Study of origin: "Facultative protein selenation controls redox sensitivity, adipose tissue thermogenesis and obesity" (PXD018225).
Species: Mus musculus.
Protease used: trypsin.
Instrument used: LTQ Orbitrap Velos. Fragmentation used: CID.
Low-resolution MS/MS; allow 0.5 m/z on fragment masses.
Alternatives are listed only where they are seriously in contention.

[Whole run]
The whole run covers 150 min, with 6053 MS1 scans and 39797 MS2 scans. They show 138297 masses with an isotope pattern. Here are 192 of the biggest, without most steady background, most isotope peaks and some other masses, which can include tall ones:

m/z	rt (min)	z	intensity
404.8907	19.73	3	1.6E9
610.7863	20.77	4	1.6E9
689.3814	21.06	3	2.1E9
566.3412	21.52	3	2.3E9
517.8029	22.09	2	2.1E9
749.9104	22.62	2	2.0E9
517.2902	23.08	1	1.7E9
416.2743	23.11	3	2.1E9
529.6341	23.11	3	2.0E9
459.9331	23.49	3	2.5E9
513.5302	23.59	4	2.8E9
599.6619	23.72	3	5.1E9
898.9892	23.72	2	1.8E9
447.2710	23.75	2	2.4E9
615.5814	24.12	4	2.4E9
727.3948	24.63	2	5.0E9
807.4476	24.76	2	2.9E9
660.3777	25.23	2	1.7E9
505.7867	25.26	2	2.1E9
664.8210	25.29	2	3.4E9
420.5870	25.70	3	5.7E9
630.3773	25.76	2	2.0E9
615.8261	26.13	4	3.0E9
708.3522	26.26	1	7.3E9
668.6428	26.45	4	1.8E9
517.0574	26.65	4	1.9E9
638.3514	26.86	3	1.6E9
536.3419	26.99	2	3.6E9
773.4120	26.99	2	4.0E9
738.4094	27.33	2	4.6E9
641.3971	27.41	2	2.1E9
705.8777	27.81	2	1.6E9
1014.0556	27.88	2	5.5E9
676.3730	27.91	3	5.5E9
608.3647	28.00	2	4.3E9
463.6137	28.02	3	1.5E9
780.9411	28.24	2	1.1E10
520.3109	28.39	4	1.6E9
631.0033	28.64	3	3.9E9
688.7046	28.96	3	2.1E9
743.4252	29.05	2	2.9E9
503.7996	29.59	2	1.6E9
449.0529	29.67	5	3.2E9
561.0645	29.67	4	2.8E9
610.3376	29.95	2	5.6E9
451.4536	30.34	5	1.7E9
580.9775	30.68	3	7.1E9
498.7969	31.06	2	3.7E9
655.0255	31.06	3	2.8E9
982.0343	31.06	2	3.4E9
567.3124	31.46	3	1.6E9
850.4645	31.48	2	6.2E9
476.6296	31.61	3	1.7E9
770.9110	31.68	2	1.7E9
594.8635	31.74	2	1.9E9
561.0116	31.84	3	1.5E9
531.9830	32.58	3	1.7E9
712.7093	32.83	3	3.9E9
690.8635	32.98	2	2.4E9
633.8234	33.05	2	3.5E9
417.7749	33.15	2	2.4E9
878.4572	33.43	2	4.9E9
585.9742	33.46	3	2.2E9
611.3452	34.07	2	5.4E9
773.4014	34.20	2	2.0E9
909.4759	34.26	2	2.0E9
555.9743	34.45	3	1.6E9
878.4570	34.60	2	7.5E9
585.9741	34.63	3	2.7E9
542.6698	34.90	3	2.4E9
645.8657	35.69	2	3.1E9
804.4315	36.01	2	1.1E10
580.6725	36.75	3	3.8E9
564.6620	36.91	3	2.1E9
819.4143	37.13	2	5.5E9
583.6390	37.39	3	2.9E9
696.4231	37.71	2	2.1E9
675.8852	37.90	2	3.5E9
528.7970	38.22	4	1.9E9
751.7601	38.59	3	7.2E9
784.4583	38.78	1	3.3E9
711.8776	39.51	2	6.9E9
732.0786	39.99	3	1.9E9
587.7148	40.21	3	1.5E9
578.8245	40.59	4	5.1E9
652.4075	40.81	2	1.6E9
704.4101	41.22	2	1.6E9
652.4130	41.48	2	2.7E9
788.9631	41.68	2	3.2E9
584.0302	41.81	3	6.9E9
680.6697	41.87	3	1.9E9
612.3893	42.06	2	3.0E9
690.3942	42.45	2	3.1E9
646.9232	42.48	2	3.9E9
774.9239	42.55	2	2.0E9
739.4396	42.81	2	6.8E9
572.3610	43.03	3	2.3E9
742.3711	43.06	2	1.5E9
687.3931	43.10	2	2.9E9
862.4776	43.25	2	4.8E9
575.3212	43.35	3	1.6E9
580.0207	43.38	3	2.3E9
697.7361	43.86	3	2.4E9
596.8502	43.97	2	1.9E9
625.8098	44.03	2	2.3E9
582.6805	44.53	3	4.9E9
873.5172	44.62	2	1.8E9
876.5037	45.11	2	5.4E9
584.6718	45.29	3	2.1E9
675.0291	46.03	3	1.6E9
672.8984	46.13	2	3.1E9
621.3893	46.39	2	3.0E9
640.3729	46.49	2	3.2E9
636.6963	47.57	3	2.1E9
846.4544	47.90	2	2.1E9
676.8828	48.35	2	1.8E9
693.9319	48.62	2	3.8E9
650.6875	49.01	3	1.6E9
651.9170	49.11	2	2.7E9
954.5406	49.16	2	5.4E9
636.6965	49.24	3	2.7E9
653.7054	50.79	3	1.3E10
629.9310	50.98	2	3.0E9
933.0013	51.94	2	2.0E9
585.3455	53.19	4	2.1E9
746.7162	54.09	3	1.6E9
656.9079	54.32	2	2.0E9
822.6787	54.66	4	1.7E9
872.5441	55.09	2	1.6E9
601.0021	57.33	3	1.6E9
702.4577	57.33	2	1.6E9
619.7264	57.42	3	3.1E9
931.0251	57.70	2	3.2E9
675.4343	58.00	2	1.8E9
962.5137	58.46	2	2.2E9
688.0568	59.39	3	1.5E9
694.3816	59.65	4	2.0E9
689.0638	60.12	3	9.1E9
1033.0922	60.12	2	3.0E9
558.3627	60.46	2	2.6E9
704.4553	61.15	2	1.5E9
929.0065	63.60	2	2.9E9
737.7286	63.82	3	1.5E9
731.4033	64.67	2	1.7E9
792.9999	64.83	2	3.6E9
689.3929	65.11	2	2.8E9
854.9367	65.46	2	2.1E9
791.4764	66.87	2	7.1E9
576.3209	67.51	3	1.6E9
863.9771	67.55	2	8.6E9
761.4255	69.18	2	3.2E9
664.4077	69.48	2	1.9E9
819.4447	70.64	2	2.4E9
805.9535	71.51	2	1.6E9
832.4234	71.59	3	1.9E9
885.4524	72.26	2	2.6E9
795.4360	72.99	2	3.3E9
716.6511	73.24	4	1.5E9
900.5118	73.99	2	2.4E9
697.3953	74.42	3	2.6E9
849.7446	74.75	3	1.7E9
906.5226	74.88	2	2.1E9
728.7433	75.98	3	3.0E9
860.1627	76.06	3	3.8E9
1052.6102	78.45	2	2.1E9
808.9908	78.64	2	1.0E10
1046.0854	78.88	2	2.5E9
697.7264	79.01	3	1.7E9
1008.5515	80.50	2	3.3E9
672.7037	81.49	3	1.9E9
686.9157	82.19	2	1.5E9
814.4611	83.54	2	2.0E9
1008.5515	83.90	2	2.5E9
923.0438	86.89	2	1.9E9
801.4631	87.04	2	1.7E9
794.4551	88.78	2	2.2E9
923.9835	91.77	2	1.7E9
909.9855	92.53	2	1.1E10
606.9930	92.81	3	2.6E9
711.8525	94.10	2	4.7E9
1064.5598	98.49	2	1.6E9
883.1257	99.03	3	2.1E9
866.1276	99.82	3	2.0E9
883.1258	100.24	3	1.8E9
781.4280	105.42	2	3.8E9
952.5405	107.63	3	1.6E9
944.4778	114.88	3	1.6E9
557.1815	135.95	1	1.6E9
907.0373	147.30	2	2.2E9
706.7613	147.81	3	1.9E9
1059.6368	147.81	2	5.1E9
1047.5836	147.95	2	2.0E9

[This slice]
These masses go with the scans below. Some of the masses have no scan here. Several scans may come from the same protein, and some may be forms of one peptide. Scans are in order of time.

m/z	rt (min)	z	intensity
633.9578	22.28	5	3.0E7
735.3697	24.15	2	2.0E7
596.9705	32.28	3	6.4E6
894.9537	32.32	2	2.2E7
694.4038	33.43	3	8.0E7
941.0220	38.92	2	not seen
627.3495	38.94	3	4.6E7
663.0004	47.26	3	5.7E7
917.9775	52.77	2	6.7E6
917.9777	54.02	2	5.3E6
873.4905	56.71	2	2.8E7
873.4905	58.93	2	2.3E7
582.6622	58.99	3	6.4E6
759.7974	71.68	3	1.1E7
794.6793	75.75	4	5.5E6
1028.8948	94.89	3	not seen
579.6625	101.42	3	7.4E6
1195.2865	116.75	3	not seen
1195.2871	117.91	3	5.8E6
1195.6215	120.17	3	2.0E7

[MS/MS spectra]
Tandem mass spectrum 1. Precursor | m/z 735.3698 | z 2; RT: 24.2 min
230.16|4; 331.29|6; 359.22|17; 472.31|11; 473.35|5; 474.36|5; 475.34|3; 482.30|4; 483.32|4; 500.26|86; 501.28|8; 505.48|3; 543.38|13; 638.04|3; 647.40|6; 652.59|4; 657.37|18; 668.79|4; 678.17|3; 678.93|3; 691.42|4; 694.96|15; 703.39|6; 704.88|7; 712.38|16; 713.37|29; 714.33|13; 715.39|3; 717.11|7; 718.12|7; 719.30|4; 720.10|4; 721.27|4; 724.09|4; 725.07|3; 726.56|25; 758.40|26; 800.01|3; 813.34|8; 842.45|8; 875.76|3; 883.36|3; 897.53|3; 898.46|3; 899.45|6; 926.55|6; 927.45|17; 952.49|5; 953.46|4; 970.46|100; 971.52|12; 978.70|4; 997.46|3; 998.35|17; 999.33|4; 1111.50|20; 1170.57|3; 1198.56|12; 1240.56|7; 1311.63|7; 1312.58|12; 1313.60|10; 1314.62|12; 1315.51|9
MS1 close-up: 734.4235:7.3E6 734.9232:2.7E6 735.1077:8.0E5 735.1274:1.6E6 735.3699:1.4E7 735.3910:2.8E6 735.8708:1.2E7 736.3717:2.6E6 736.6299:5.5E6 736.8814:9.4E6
Fragment assignments: 500.26 y3 | 712.38 y5 | 813.34 y6 | 927.45 y7 | 998.35 y8 | 1111.50 y9 | 359.22 b1 | 472.31 b2 | 543.38 b3 | 657.37 b4 | 758.40 b5 | 970.46 b7 | 1198.56 b8 | 482.30 y3-H2O | 952.49 b7-H2O | 331.29 a1 | 1170.57 a8 | 726.56 prec-H2O++ | 473.35 b2 isotope | 501.28 y3 isotope | 971.52 b7 isotope | 999.33 y8 isotope
Proposed peptide: (tmt)-ELANTPDC(nem)PR, probability 0.99
Source protein: Phosphatidylinositol transfer protein beta isoform (Pitpnb, P53811)

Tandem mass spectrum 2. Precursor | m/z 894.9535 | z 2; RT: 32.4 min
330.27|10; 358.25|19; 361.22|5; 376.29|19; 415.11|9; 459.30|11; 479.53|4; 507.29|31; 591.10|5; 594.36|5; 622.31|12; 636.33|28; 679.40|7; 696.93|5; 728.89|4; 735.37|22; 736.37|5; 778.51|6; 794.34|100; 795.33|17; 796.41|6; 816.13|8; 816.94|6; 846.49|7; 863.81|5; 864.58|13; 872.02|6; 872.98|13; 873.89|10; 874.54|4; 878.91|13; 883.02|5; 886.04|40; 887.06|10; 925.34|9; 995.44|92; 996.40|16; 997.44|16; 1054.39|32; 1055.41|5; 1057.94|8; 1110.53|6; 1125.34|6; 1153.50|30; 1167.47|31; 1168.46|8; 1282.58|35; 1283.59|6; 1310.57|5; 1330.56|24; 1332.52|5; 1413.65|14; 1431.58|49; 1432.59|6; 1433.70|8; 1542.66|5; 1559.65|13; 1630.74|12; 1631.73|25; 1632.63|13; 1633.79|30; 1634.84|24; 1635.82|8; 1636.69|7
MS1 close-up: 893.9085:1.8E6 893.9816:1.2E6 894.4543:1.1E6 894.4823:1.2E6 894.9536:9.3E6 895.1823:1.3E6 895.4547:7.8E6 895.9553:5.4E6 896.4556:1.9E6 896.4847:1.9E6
Fragment assignments: 376.29 y1 | 507.29 y2 | 636.33 y3 | 735.37 y4 | 864.58 y5 | 995.44 y6 | 1110.53 y7 | 1167.47 y8 | 1330.56 y9 | 1431.58 y10 | 459.30 b2 | 622.31 b3 | 679.40 b4 | 794.34 b5 | 925.34 b6 | 1054.39 b7 | 1153.50 b8 | 1282.58 b9 | 846.49 y5-H2O | 330.27 a1 | 594.36 a3 | 358.25 b1 or y1-H2O | 1413.65 b10 or y10-H2O | 886.04 prec-H2O++ | 736.37 y4 isotope | 795.33 b5 isotope | 996.40 y6 isotope | 1055.41 b7 isotope | 1168.46 y8 isotope | 1283.59 b9 isotope | 1432.59 y10 isotope
Proposed peptide: (tmt)-QTYGDMEVEMK(tmt), probability 0.99
Source protein: Receptor-type tyrosine-protein phosphatase C (Ptprc, P06800)

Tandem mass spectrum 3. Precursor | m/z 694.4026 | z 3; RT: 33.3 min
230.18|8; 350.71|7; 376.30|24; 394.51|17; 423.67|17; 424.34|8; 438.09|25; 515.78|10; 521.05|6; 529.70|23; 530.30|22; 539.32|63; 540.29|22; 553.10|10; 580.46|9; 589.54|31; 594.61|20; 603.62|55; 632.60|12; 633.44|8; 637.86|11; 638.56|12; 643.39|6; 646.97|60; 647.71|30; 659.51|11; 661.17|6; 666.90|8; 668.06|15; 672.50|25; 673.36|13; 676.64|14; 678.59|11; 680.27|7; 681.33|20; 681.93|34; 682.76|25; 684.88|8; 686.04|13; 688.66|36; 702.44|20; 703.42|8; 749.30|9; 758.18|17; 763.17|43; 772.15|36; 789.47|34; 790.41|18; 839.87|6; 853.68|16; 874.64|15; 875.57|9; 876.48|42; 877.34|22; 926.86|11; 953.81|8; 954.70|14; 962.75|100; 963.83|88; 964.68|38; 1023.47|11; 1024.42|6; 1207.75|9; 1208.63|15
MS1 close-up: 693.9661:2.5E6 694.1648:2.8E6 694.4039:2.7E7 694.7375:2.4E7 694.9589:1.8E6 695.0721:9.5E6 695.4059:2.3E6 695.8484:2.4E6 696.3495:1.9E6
Fragment assignments: 376.30 y1 | 539.32 y2 | 702.44 y3 | 789.47 y4 | 876.48 y5 | 1023.47 y6 | 1207.75 y8 | 647.71 y9++ | 350.71 b2++ | 394.51 b3++ | 874.64 b4 | 438.09 b4++ | 530.30 b6++ | 603.62 b7++ | 646.97 b8++ | 772.15 b10++ | 853.68 b11++ | 954.70 b5-NH3 | 521.05 b6-H2O++ | 594.61 b7-H2O++ | 637.86 b8-H2O++ | 763.17 b10-H2O++ | 672.50 a2 | 688.66 prec-H2O+++ | 540.29 y2 isotope | 703.42 y3 isotope | 790.41 y4 isotope | 875.57 b4 isotope | 877.34 y5 isotope | 1024.42 y6 isotope
Proposed peptide: (tmt)-K(tmt)ISSPSFSSYYK(tmt), probability 0.99
Source protein: DnaJ homolog subfamily C member 15 (Dnajc15, Q78YY6)

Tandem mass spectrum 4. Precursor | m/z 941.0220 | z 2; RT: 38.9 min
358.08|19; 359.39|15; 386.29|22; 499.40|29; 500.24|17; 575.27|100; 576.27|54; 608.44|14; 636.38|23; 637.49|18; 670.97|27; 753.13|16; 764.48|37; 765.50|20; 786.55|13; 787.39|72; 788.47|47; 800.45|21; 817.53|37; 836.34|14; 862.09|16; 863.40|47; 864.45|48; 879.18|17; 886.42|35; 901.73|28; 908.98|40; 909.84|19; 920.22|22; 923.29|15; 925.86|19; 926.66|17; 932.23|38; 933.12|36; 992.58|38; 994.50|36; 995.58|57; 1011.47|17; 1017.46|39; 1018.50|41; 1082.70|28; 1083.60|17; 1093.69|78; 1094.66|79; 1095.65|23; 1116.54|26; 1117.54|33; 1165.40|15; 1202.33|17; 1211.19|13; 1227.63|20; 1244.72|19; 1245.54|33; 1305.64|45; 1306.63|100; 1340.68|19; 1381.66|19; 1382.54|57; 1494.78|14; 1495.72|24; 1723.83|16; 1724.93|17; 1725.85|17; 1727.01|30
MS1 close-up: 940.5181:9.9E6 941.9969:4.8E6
Fragment assignments: 359.39 y3 | 575.27 y5 | 787.39 y7 | 886.42 y8 | 1017.46 y9 | 1116.54 y10 | 1244.72 y11 | 1381.66 y12 | 1494.78 y13 | 386.29 b2 | 499.40 b3 | 636.38 b4 | 764.48 b5 | 863.40 b6 | 994.50 b7 | 1093.69 b8 | 1305.64 b10 | 1227.63 y11-NH3 | 358.08 a2 | 608.44 a4 | 765.50 b5 isotope | 788.47 y7 isotope
Proposed peptide: (tmt)-GVLHQVMVPDSEALR at M+1, probability 0.99
Source protein: DnaJ homolog subfamily C member 11 (Dnajc11, Q5U458)

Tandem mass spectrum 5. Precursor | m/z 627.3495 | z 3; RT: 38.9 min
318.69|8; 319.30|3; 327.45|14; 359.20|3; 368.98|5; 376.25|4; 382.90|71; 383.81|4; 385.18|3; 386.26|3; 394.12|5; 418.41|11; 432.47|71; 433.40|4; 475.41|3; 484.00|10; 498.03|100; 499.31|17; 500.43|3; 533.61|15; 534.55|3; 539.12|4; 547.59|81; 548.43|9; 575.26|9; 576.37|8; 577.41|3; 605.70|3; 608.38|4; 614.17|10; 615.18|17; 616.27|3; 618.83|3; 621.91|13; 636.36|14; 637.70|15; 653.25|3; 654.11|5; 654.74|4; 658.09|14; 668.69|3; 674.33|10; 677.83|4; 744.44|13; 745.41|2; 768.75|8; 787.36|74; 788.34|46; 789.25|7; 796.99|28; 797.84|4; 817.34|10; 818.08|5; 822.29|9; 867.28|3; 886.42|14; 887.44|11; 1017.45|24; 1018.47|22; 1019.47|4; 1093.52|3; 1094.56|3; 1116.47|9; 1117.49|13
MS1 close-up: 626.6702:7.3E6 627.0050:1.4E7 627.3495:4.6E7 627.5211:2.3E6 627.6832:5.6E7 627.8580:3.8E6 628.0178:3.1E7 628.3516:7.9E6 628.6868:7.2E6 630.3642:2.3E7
Fragment assignments: 359.20 y3 | 575.26 y5 | 787.36 y7 | 394.12 y7++ | 886.42 y8 | 1017.45 y9 | 1116.47 y10 | 386.26 b2 | 499.31 b3 | 636.36 b4 | 318.69 b4++ | 382.90 b5++ | 432.47 b6++ | 498.03 b7++ | 1093.52 b8 | 547.59 b8++ | 653.25 b10++ | 796.99 b13++ | 385.18 y7-H2O++ | 608.38 a4 | 500.43 b3 isotope | 788.34 y7 isotope
Proposed peptide: (tmt)-GVLHQVMVPDSEALR, probability 0.99
Source protein: DnaJ homolog subfamily C member 11 (Dnajc11, Q5U458)

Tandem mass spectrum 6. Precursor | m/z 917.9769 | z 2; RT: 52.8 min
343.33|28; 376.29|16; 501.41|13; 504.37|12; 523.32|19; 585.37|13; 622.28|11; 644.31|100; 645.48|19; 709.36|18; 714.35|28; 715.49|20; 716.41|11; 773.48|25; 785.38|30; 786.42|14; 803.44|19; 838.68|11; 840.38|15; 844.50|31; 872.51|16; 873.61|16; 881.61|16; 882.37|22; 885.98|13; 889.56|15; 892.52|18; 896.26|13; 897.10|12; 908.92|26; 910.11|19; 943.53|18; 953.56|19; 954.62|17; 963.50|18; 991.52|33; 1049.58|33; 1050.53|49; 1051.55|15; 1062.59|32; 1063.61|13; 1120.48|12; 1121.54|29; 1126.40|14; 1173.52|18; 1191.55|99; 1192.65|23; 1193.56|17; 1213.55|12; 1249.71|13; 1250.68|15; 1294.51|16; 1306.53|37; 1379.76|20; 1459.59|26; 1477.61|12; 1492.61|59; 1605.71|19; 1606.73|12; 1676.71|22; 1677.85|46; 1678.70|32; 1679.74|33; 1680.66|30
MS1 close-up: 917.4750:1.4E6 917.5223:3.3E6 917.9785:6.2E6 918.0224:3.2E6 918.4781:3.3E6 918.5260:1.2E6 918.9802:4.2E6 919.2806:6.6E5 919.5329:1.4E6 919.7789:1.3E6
Fragment assignments: 376.29 y1 | 504.37 y2 | 803.44 y4 | 991.52 y6 | 1062.59 y7 | 1191.55 y8 | 1306.53 y9 | 1492.61 y10 | 343.33 b1 | 644.31 b3 | 773.48 b4 | 844.50 b5 | 1459.59 b10 | 785.38 y4-H2O | 1173.52 y8-H2O | 501.41 a2 | 908.92 prec-H2O++ | 645.48 b3 isotope | 786.42 y4-H2O isotope | 1063.61 y7 isotope | 1192.65 y8 isotope
Proposed peptide: (tmt)-LWDEASTC(nem)AQK(tmt), probability 0.99
Source protein: Cell division cycle protein 23 homolog (Cdc23, Q8BGZ4)

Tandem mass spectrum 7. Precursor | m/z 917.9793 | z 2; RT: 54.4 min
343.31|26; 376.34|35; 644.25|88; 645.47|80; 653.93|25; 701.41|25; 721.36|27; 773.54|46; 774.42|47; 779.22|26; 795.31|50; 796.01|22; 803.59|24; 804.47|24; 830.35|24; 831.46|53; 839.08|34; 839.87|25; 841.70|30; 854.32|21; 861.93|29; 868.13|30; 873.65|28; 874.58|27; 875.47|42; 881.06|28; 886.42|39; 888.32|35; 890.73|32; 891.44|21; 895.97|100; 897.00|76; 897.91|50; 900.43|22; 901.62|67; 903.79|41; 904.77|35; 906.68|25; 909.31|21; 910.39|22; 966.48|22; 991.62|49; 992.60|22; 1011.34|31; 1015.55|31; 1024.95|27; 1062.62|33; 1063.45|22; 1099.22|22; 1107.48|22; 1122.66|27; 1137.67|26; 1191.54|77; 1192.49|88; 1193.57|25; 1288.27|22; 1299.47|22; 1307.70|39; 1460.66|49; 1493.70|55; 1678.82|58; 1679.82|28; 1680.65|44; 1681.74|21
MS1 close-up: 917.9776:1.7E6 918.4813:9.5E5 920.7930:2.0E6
The same precursor as scan 6, but 2 min later. The peaks in common include that scan's b1, b3, b4, y1, y4, y6, y7 and y8.
Fragment assignments: 376.34 y1 | 803.59 y4 | 991.62 y6 | 1062.62 y7 | 1191.54 y8 | 653.93 y9++ | 343.31 b1 | 644.25 b3 | 773.54 b4 | 909.31 prec-H2O++ | 992.60 y6 isotope | 1063.45 y7 isotope
Proposed peptide: (tmt)-LWDEASTC(nem)AQK(tmt), probability 0.99
Source protein: Cell division cycle protein 23 homolog (Cdc23, Q8BGZ4)

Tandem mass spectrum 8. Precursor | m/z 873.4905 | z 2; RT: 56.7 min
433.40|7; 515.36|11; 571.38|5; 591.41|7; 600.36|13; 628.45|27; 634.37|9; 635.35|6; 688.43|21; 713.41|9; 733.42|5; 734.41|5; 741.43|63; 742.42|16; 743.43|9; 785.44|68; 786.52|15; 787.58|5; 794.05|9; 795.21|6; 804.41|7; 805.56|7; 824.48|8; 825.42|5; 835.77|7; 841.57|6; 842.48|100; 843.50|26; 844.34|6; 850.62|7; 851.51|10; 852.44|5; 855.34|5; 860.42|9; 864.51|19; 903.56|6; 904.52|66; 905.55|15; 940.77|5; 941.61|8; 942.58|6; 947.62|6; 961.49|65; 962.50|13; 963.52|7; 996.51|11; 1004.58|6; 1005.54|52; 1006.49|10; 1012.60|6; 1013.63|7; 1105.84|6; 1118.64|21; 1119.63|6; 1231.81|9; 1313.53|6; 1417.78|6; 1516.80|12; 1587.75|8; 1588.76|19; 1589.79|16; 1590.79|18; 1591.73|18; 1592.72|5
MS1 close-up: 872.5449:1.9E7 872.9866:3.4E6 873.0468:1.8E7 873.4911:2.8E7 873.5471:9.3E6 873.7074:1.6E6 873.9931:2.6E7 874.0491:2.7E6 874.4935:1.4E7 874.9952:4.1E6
Fragment assignments: 433.40 y2 | 591.41 y4 | 688.43 y5 | 785.44 y6 | 842.48 y7 | 1005.54 y8 | 1118.64 y9 | 1231.81 y10 | 515.36 b2 | 628.45 b3 | 741.43 b4 | 904.52 b5 | 961.49 b6 | 824.48 y7-H2O | 600.36 a3 | 713.41 a4 | 864.51 prec-H2O++ | 742.42 b4 isotope | 786.52 y6 isotope | 843.50 y7 isotope | 905.55 b5 isotope | 962.50 b6 isotope | 1006.49 y8 isotope | 1119.63 y9 isotope
Proposed peptide: (tmt)-GC(nem)LLYGPPGTGK(tmt), probability 0.99
Source protein: 26S proteasome regulatory subunit 10B (Psmc6, P62334)

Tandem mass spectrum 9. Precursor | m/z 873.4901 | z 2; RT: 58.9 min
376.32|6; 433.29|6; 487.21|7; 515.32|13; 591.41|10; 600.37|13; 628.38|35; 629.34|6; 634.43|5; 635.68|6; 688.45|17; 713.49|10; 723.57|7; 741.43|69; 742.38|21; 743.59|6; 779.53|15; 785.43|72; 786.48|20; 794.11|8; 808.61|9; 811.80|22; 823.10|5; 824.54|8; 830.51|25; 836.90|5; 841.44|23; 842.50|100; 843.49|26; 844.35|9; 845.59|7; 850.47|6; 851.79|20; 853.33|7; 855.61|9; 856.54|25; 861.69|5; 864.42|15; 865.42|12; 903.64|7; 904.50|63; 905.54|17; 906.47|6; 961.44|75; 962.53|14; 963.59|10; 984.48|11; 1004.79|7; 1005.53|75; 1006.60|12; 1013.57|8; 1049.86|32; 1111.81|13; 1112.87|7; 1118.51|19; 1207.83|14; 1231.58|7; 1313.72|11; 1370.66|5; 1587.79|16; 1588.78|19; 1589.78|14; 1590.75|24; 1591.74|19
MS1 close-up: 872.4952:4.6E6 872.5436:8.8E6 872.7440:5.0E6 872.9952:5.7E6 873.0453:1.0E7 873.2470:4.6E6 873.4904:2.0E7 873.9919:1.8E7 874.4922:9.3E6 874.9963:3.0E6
The same precursor as scan 8, but 2 min later. Shared peaks include scan 8's b6, y2, y4, y5, y6, y7, y8 and y9.
Fragment assignments: 376.32 y1 | 433.29 y2 | 591.41 y4 | 688.45 y5 | 785.43 y6 | 842.50 y7 | 1005.53 y8 | 1118.51 y9 | 515.32 b2 | 628.38 b3 | 741.43 b4 | 904.50 b5 | 961.44 b6 | 1313.72 b10 | 1370.66 b11 | 824.54 y7-H2O | 723.57 b4-H2O | 487.21 a2 | 600.37 a3 | 713.49 a4 | 864.42 prec-H2O++ | 629.34 b3 isotope | 742.38 b4 isotope | 786.48 y6 isotope | 843.49 y7 isotope | 905.54 b5 isotope | 962.53 b6 isotope | 1006.60 y8 isotope
Proposed peptide: (tmt)-GC(nem)LLYGPPGTGK(tmt), probability 0.99
Source protein: 26S proteasome regulatory subunit 10B (Psmc6, P62334)

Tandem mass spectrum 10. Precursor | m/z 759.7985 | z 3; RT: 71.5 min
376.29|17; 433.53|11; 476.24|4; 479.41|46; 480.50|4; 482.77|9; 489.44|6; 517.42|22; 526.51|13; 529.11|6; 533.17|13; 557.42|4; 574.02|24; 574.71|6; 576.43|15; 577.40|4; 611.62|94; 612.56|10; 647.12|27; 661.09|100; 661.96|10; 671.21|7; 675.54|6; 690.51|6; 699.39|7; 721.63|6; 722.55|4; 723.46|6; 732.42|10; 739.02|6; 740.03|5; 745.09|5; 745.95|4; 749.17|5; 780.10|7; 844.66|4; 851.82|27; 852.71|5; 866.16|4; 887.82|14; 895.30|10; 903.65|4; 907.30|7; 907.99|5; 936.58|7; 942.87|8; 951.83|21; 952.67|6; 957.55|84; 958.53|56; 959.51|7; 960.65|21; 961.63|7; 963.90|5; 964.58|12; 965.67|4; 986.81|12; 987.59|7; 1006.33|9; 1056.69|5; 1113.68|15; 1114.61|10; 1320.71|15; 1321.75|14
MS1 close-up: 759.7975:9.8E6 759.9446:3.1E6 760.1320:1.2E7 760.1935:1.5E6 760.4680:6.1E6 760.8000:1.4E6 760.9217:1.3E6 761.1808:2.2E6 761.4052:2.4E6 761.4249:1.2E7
Fragment assignments: 376.29 y1 | 489.44 y2 | 576.43 y3 | 675.54 y4 | 732.42 y5 | 957.55 y7 | 479.41 y7++ | 1056.69 y8 | 1113.68 y9 | 557.42 y9++ | 723.46 b5 | 433.53 b7++ | 964.58 b8 | 482.77 b8++ | 526.51 b9++ | 611.62 b11++ | 1320.71 b12 | 661.09 b12++ | 851.82 b16++ | 895.30 b17++ | 951.83 b18++ | 903.65 y17-H2O++ | 517.42 b9-H2O++ | 574.02 b10-H2O++ | 936.58 a8 | 577.40 y3 isotope | 958.53 y7 isotope | 965.67 b8 isotope | 1114.61 y9 isotope | 1321.75 b12 isotope
Proposed peptide: (tmt)-HSVLGAAVSIGVPQGVSLK(tmt), probability 0.99
Source protein: DnaJ homolog subfamily C member 11 (Dnajc11, Q5U458)

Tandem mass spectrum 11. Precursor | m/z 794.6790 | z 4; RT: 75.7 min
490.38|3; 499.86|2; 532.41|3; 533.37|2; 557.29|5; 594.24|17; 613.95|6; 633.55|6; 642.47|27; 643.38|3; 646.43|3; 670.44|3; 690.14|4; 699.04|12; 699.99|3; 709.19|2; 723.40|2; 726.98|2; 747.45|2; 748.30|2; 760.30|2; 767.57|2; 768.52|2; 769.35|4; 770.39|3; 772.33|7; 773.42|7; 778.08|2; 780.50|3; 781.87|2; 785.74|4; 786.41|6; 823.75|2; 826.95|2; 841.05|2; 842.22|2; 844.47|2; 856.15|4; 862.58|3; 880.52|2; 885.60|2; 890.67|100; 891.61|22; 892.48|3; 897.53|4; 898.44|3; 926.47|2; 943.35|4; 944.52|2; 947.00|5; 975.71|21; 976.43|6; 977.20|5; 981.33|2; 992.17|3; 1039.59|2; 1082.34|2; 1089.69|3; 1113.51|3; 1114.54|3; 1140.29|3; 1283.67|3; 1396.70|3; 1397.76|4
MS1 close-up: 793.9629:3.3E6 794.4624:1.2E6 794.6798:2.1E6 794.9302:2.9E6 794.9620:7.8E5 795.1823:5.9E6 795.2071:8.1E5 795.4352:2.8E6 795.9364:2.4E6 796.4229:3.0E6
Fragment assignments: 890.67 y14++ | 594.24 y14+++ | 947.00 y15++ | 975.71 y16++ | 670.44 b4 | 897.53 b6 | 1113.51 b8 | 1283.67 b10 | 1396.70 b11 | 699.04 b11++ | 880.52 b6-NH3 | 642.47 a4 or b10++ | 898.44 b6 isotope | 1114.54 b8 isotope
Proposed peptide: (tmt)-NVINVQTDLGIPETPK(tmt)PSC(nem)GDPAAR, probability 0.90
Source protein: Receptor-type tyrosine-protein phosphatase C (Ptprc, P06800)

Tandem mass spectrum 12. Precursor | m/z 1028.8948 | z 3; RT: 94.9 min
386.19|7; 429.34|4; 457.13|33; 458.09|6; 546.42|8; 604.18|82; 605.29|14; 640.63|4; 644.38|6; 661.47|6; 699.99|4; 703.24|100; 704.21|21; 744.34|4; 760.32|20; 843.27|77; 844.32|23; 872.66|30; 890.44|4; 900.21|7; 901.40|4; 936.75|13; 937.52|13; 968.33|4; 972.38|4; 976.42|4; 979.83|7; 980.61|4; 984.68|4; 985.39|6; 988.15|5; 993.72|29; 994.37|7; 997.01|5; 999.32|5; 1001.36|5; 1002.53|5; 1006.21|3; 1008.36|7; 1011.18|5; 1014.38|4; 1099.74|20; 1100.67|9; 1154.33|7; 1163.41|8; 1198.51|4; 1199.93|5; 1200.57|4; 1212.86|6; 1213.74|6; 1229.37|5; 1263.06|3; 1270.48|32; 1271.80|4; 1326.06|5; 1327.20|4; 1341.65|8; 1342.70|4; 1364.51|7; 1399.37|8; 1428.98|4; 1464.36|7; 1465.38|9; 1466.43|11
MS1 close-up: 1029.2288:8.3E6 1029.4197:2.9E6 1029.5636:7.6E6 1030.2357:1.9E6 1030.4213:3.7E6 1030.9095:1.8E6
Fragment assignments: 546.42 y3 | 760.32 y5 | 1099.74 y8 | 1341.65 y10 | 744.34 b4 | 843.27 b5 | 872.66 b10++ | 936.75 b11++ | 993.72 b12++ | 1270.48 b17++ | 1001.36 a6 | 844.32 b5 isotope | 1100.67 y8 isotope | 1342.70 y10 isotope
Proposed peptide: (tmt)-QC(nem)TGVWNQK(tmt)DELPIEVDLGK(tmt), probability 0.99
Source protein: E3 ubiquitin-protein ligase RMND5A (Rmnd5a, Q80YQ8)

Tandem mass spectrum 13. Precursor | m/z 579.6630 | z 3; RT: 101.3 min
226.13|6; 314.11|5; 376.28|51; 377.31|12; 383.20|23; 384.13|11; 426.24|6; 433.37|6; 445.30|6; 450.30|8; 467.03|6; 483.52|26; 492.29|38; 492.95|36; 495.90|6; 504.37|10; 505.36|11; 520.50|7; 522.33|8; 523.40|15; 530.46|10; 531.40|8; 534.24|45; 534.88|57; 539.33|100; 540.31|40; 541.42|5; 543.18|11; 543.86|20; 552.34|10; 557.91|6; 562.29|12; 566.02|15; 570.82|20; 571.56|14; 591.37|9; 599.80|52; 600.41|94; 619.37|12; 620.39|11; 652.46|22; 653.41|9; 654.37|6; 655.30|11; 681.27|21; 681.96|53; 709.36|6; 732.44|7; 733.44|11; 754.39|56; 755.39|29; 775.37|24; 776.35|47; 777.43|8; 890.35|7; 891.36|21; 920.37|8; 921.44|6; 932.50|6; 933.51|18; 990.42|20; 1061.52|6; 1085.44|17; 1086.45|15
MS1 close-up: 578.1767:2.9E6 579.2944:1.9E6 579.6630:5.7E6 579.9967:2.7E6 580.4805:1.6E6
Fragment assignments: 376.28 y1 | 539.33 y2 | 652.46 y3 | 655.30 b3 | 754.39 b4 | 426.24 b5++ | 1085.44 b7 | 543.18 b7++ | 599.80 b8++ | 522.33 y2-NH3 | 483.52 y6-H2O++ | 920.37 b6-H2O | 534.24 b7-H2O++ | 492.29 b2 or y6++ | 681.27 b9++ or y9++ | 540.31 y2 isotope | 653.41 y3 isotope | 755.39 b4 isotope
Proposed peptide: (tmt)-FDYVPSFLYK(tmt), probability 0.99
Source protein: Guanine nucleotide exchange protein SMCR8 (Smcr8, Q3UMB5)

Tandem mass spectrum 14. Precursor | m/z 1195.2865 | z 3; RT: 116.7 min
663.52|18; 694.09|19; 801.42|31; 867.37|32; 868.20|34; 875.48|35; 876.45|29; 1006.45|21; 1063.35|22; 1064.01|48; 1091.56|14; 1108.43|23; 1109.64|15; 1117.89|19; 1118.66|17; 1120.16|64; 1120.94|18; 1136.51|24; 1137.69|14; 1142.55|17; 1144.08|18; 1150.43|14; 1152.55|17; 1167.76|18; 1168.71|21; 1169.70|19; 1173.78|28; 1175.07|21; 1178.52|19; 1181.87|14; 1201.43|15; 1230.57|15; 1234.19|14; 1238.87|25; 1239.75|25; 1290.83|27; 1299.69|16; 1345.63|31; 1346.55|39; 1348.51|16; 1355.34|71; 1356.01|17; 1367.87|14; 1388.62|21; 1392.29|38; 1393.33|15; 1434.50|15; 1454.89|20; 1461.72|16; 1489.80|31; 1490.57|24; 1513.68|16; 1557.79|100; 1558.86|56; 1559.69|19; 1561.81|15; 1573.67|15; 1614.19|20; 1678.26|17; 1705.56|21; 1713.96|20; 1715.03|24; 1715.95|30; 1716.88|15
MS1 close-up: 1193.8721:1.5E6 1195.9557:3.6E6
Fragment assignments: 663.52 y4 | 875.48 y6 | 1345.63 y9 | 1392.29 y19++ | 801.42 b5 | 1489.80 b9 | 867.37 b11++ | 1006.45 b13++ | 1064.01 b14++ | 1120.16 b15++ | 1234.19 b16++ | 1290.83 b17++ | 1355.34 b18++ | 1715.95 b11-H2O
Proposed peptide: (tmt)-NTQLDLMSK(tmt)EDFMNIC(nem)IEPDTVSK(tmt), probability 0.90
Source protein: Acylglycerol kinase, mitochondrial (Agk, Q9ESW4)

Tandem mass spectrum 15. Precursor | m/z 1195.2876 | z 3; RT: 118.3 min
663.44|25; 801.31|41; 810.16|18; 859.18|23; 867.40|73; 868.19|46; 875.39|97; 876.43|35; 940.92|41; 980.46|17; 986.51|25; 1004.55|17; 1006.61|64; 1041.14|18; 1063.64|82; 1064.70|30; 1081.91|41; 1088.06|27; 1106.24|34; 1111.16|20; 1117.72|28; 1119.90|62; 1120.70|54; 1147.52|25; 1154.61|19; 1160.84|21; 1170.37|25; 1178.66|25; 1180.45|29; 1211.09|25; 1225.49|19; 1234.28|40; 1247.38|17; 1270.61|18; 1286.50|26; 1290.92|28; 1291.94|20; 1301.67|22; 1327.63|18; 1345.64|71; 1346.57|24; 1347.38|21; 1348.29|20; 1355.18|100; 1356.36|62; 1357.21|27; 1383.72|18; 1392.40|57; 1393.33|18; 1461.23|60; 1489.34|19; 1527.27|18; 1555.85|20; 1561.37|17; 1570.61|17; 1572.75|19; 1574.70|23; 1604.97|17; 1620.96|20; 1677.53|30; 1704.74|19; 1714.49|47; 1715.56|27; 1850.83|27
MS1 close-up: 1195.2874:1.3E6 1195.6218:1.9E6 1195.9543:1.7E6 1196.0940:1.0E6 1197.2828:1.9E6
Same precursor as scan 14, but 2 min later. Recurring here: that scan's b15++, b16++, b17++, b18++, y4, y6, y9 and y19++.
Fragment assignments: 663.44 y4 | 875.39 y6 | 1004.55 y7 | 1345.64 y9 | 1572.75 y11 | 1850.83 y13 | 1270.61 y17++ | 1392.40 y19++ | 1570.61 y22++ | 1620.96 y23++ | 801.31 b5 | 810.16 b10++ | 867.40 b11++ | 940.92 b12++ | 1006.61 b13++ | 1063.64 b14++ | 1119.90 b15++ | 1234.28 b16++ | 1290.92 b17++ | 1355.18 b18++ | 1461.23 b20++ | 1604.97 b23++ | 986.51 y7-H2O | 1327.63 y9-H2O | 1111.16 b15-H2O++ | 1225.49 b16-NH3++ or b16-H2O++ | 1561.37 b22++ or y22-H2O++ | 876.43 y6 isotope | 1346.57 y9 isotope
Proposed peptide: (tmt)-NTQLDLMSK(tmt)EDFMNIC(nem)IEPDTVSK(tmt), probability 0.99
Source protein: Acylglycerol kinase, mitochondrial (Agk, Q9ESW4)

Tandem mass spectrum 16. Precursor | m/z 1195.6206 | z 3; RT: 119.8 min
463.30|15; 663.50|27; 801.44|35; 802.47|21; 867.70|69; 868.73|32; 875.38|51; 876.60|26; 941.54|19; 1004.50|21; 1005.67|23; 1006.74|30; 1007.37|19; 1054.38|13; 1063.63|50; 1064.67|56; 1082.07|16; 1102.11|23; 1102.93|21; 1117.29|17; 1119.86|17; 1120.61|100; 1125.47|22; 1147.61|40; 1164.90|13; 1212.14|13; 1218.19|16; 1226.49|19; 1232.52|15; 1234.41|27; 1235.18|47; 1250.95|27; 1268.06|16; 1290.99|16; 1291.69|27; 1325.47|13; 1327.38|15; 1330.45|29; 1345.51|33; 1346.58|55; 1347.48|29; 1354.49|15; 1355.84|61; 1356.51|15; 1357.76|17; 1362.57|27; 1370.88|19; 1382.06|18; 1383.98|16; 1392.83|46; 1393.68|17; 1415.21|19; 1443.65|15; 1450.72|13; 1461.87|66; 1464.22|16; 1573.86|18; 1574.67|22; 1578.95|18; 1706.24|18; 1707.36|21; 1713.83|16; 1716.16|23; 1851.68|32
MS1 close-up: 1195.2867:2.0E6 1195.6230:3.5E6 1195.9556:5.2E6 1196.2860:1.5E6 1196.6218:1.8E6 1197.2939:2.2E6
Fragment assignments: 463.30 y2 | 663.50 y4 | 875.38 y6 | 1004.50 y7 | 1117.29 y8 | 1345.51 y9 | 1573.86 y11 | 1851.68 y13 | 1392.83 y19++ | 801.44 b5 | 867.70 b11++ | 1006.74 b13++ | 1063.63 b14++ | 1120.61 b15++ | 1234.41 b16++ | 1290.99 b17++ | 1355.84 b18++ | 1461.87 b20++ | 1218.19 y16-H2O++ | 1346.58 b18-H2O++ | 802.47 b5 isotope
Proposed peptide: (tmt)-NTQLDLMSK(tmt)EDFMN(deam)IC(nem)IEPDTVSK(tmt), probability 0.35; else (tmt)-N(deam)TQLDLMSK(tmt)EDFMNIC(nem)IEPDTVSK(tmt), probability 0.15; else (tmt)-NTQ(deam)LDLMSK(tmt)EDFMNIC(nem)IEPDTVSK(tmt), probability 0.15
The peaks do not settle the modification site.
Source protein: Acylglycerol kinase, mitochondrial (Agk, Q9ESW4), if the peptide is right

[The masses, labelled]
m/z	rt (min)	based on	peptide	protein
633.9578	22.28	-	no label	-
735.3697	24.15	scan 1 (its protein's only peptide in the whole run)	(tmt)-ELANTPDC(nem)PR	Pitpnb (rests on one peptide)
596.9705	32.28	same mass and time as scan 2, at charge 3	(tmt)-QTYGDMEVEMK(tmt)	Ptprc
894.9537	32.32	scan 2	(tmt)-QTYGDMEVEMK(tmt)	Ptprc
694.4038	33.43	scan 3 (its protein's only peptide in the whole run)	(tmt)-K(tmt)ISSPSFSSYYK(tmt)	Dnajc15 (rests on one peptide)
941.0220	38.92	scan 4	(tmt)-GVLHQVMVPDSEALR at M+1	Dnajc11
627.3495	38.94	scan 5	(tmt)-GVLHQVMVPDSEALR	Dnajc11
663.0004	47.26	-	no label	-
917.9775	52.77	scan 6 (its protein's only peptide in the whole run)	(tmt)-LWDEASTC(nem)AQK(tmt)	Cdc23 (rests on one peptide)
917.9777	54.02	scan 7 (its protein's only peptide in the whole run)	(tmt)-LWDEASTC(nem)AQK(tmt)	Cdc23 (rests on one peptide)
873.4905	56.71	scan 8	(tmt)-GC(nem)LLYGPPGTGK(tmt)	Psmc6
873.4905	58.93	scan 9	(tmt)-GC(nem)LLYGPPGTGK(tmt)	Psmc6
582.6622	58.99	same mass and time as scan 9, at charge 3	(tmt)-GC(nem)LLYGPPGTGK(tmt)	Psmc6
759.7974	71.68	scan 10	(tmt)-HSVLGAAVSIGVPQGVSLK(tmt)	Dnajc11
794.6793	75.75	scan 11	(tmt)-NVINVQTDLGIPETPK(tmt)PSC(nem)GDPAAR	Ptprc
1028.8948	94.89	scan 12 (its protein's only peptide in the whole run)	(tmt)-QC(nem)TGVWNQK(tmt)DELPIEVDLGK(tmt)	Rmnd5a (rests on one peptide)
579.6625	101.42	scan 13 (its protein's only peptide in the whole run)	(tmt)-FDYVPSFLYK(tmt)	Smcr8 (rests on one peptide)
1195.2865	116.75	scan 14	(tmt)-NTQLDLMSK(tmt)EDFMNIC(nem)IEPDTVSK(tmt)	Agk
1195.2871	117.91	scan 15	(tmt)-NTQLDLMSK(tmt)EDFMNIC(nem)IEPDTVSK(tmt)	Agk
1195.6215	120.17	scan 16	(tmt)-NTQLDLMSK(tmt)EDFMN(deam)IC(nem)IEPDTVSK(tmt) (only a guess)	Agk, if the peptide is right

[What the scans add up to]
- Scans 2 and 11: 2 peptides of Receptor-type tyrosine-protein phosphatase C (Ptprc, P06800). These scans cover residues 366-390 and 1070-1080 of its 1293 residues.
- Scans 4, 5 and 10: 2 peptides of DnaJ homolog subfamily C member 11 (Dnajc11, Q5U458). These scans cover residues 346-364 and 533-547 of its 559 residues.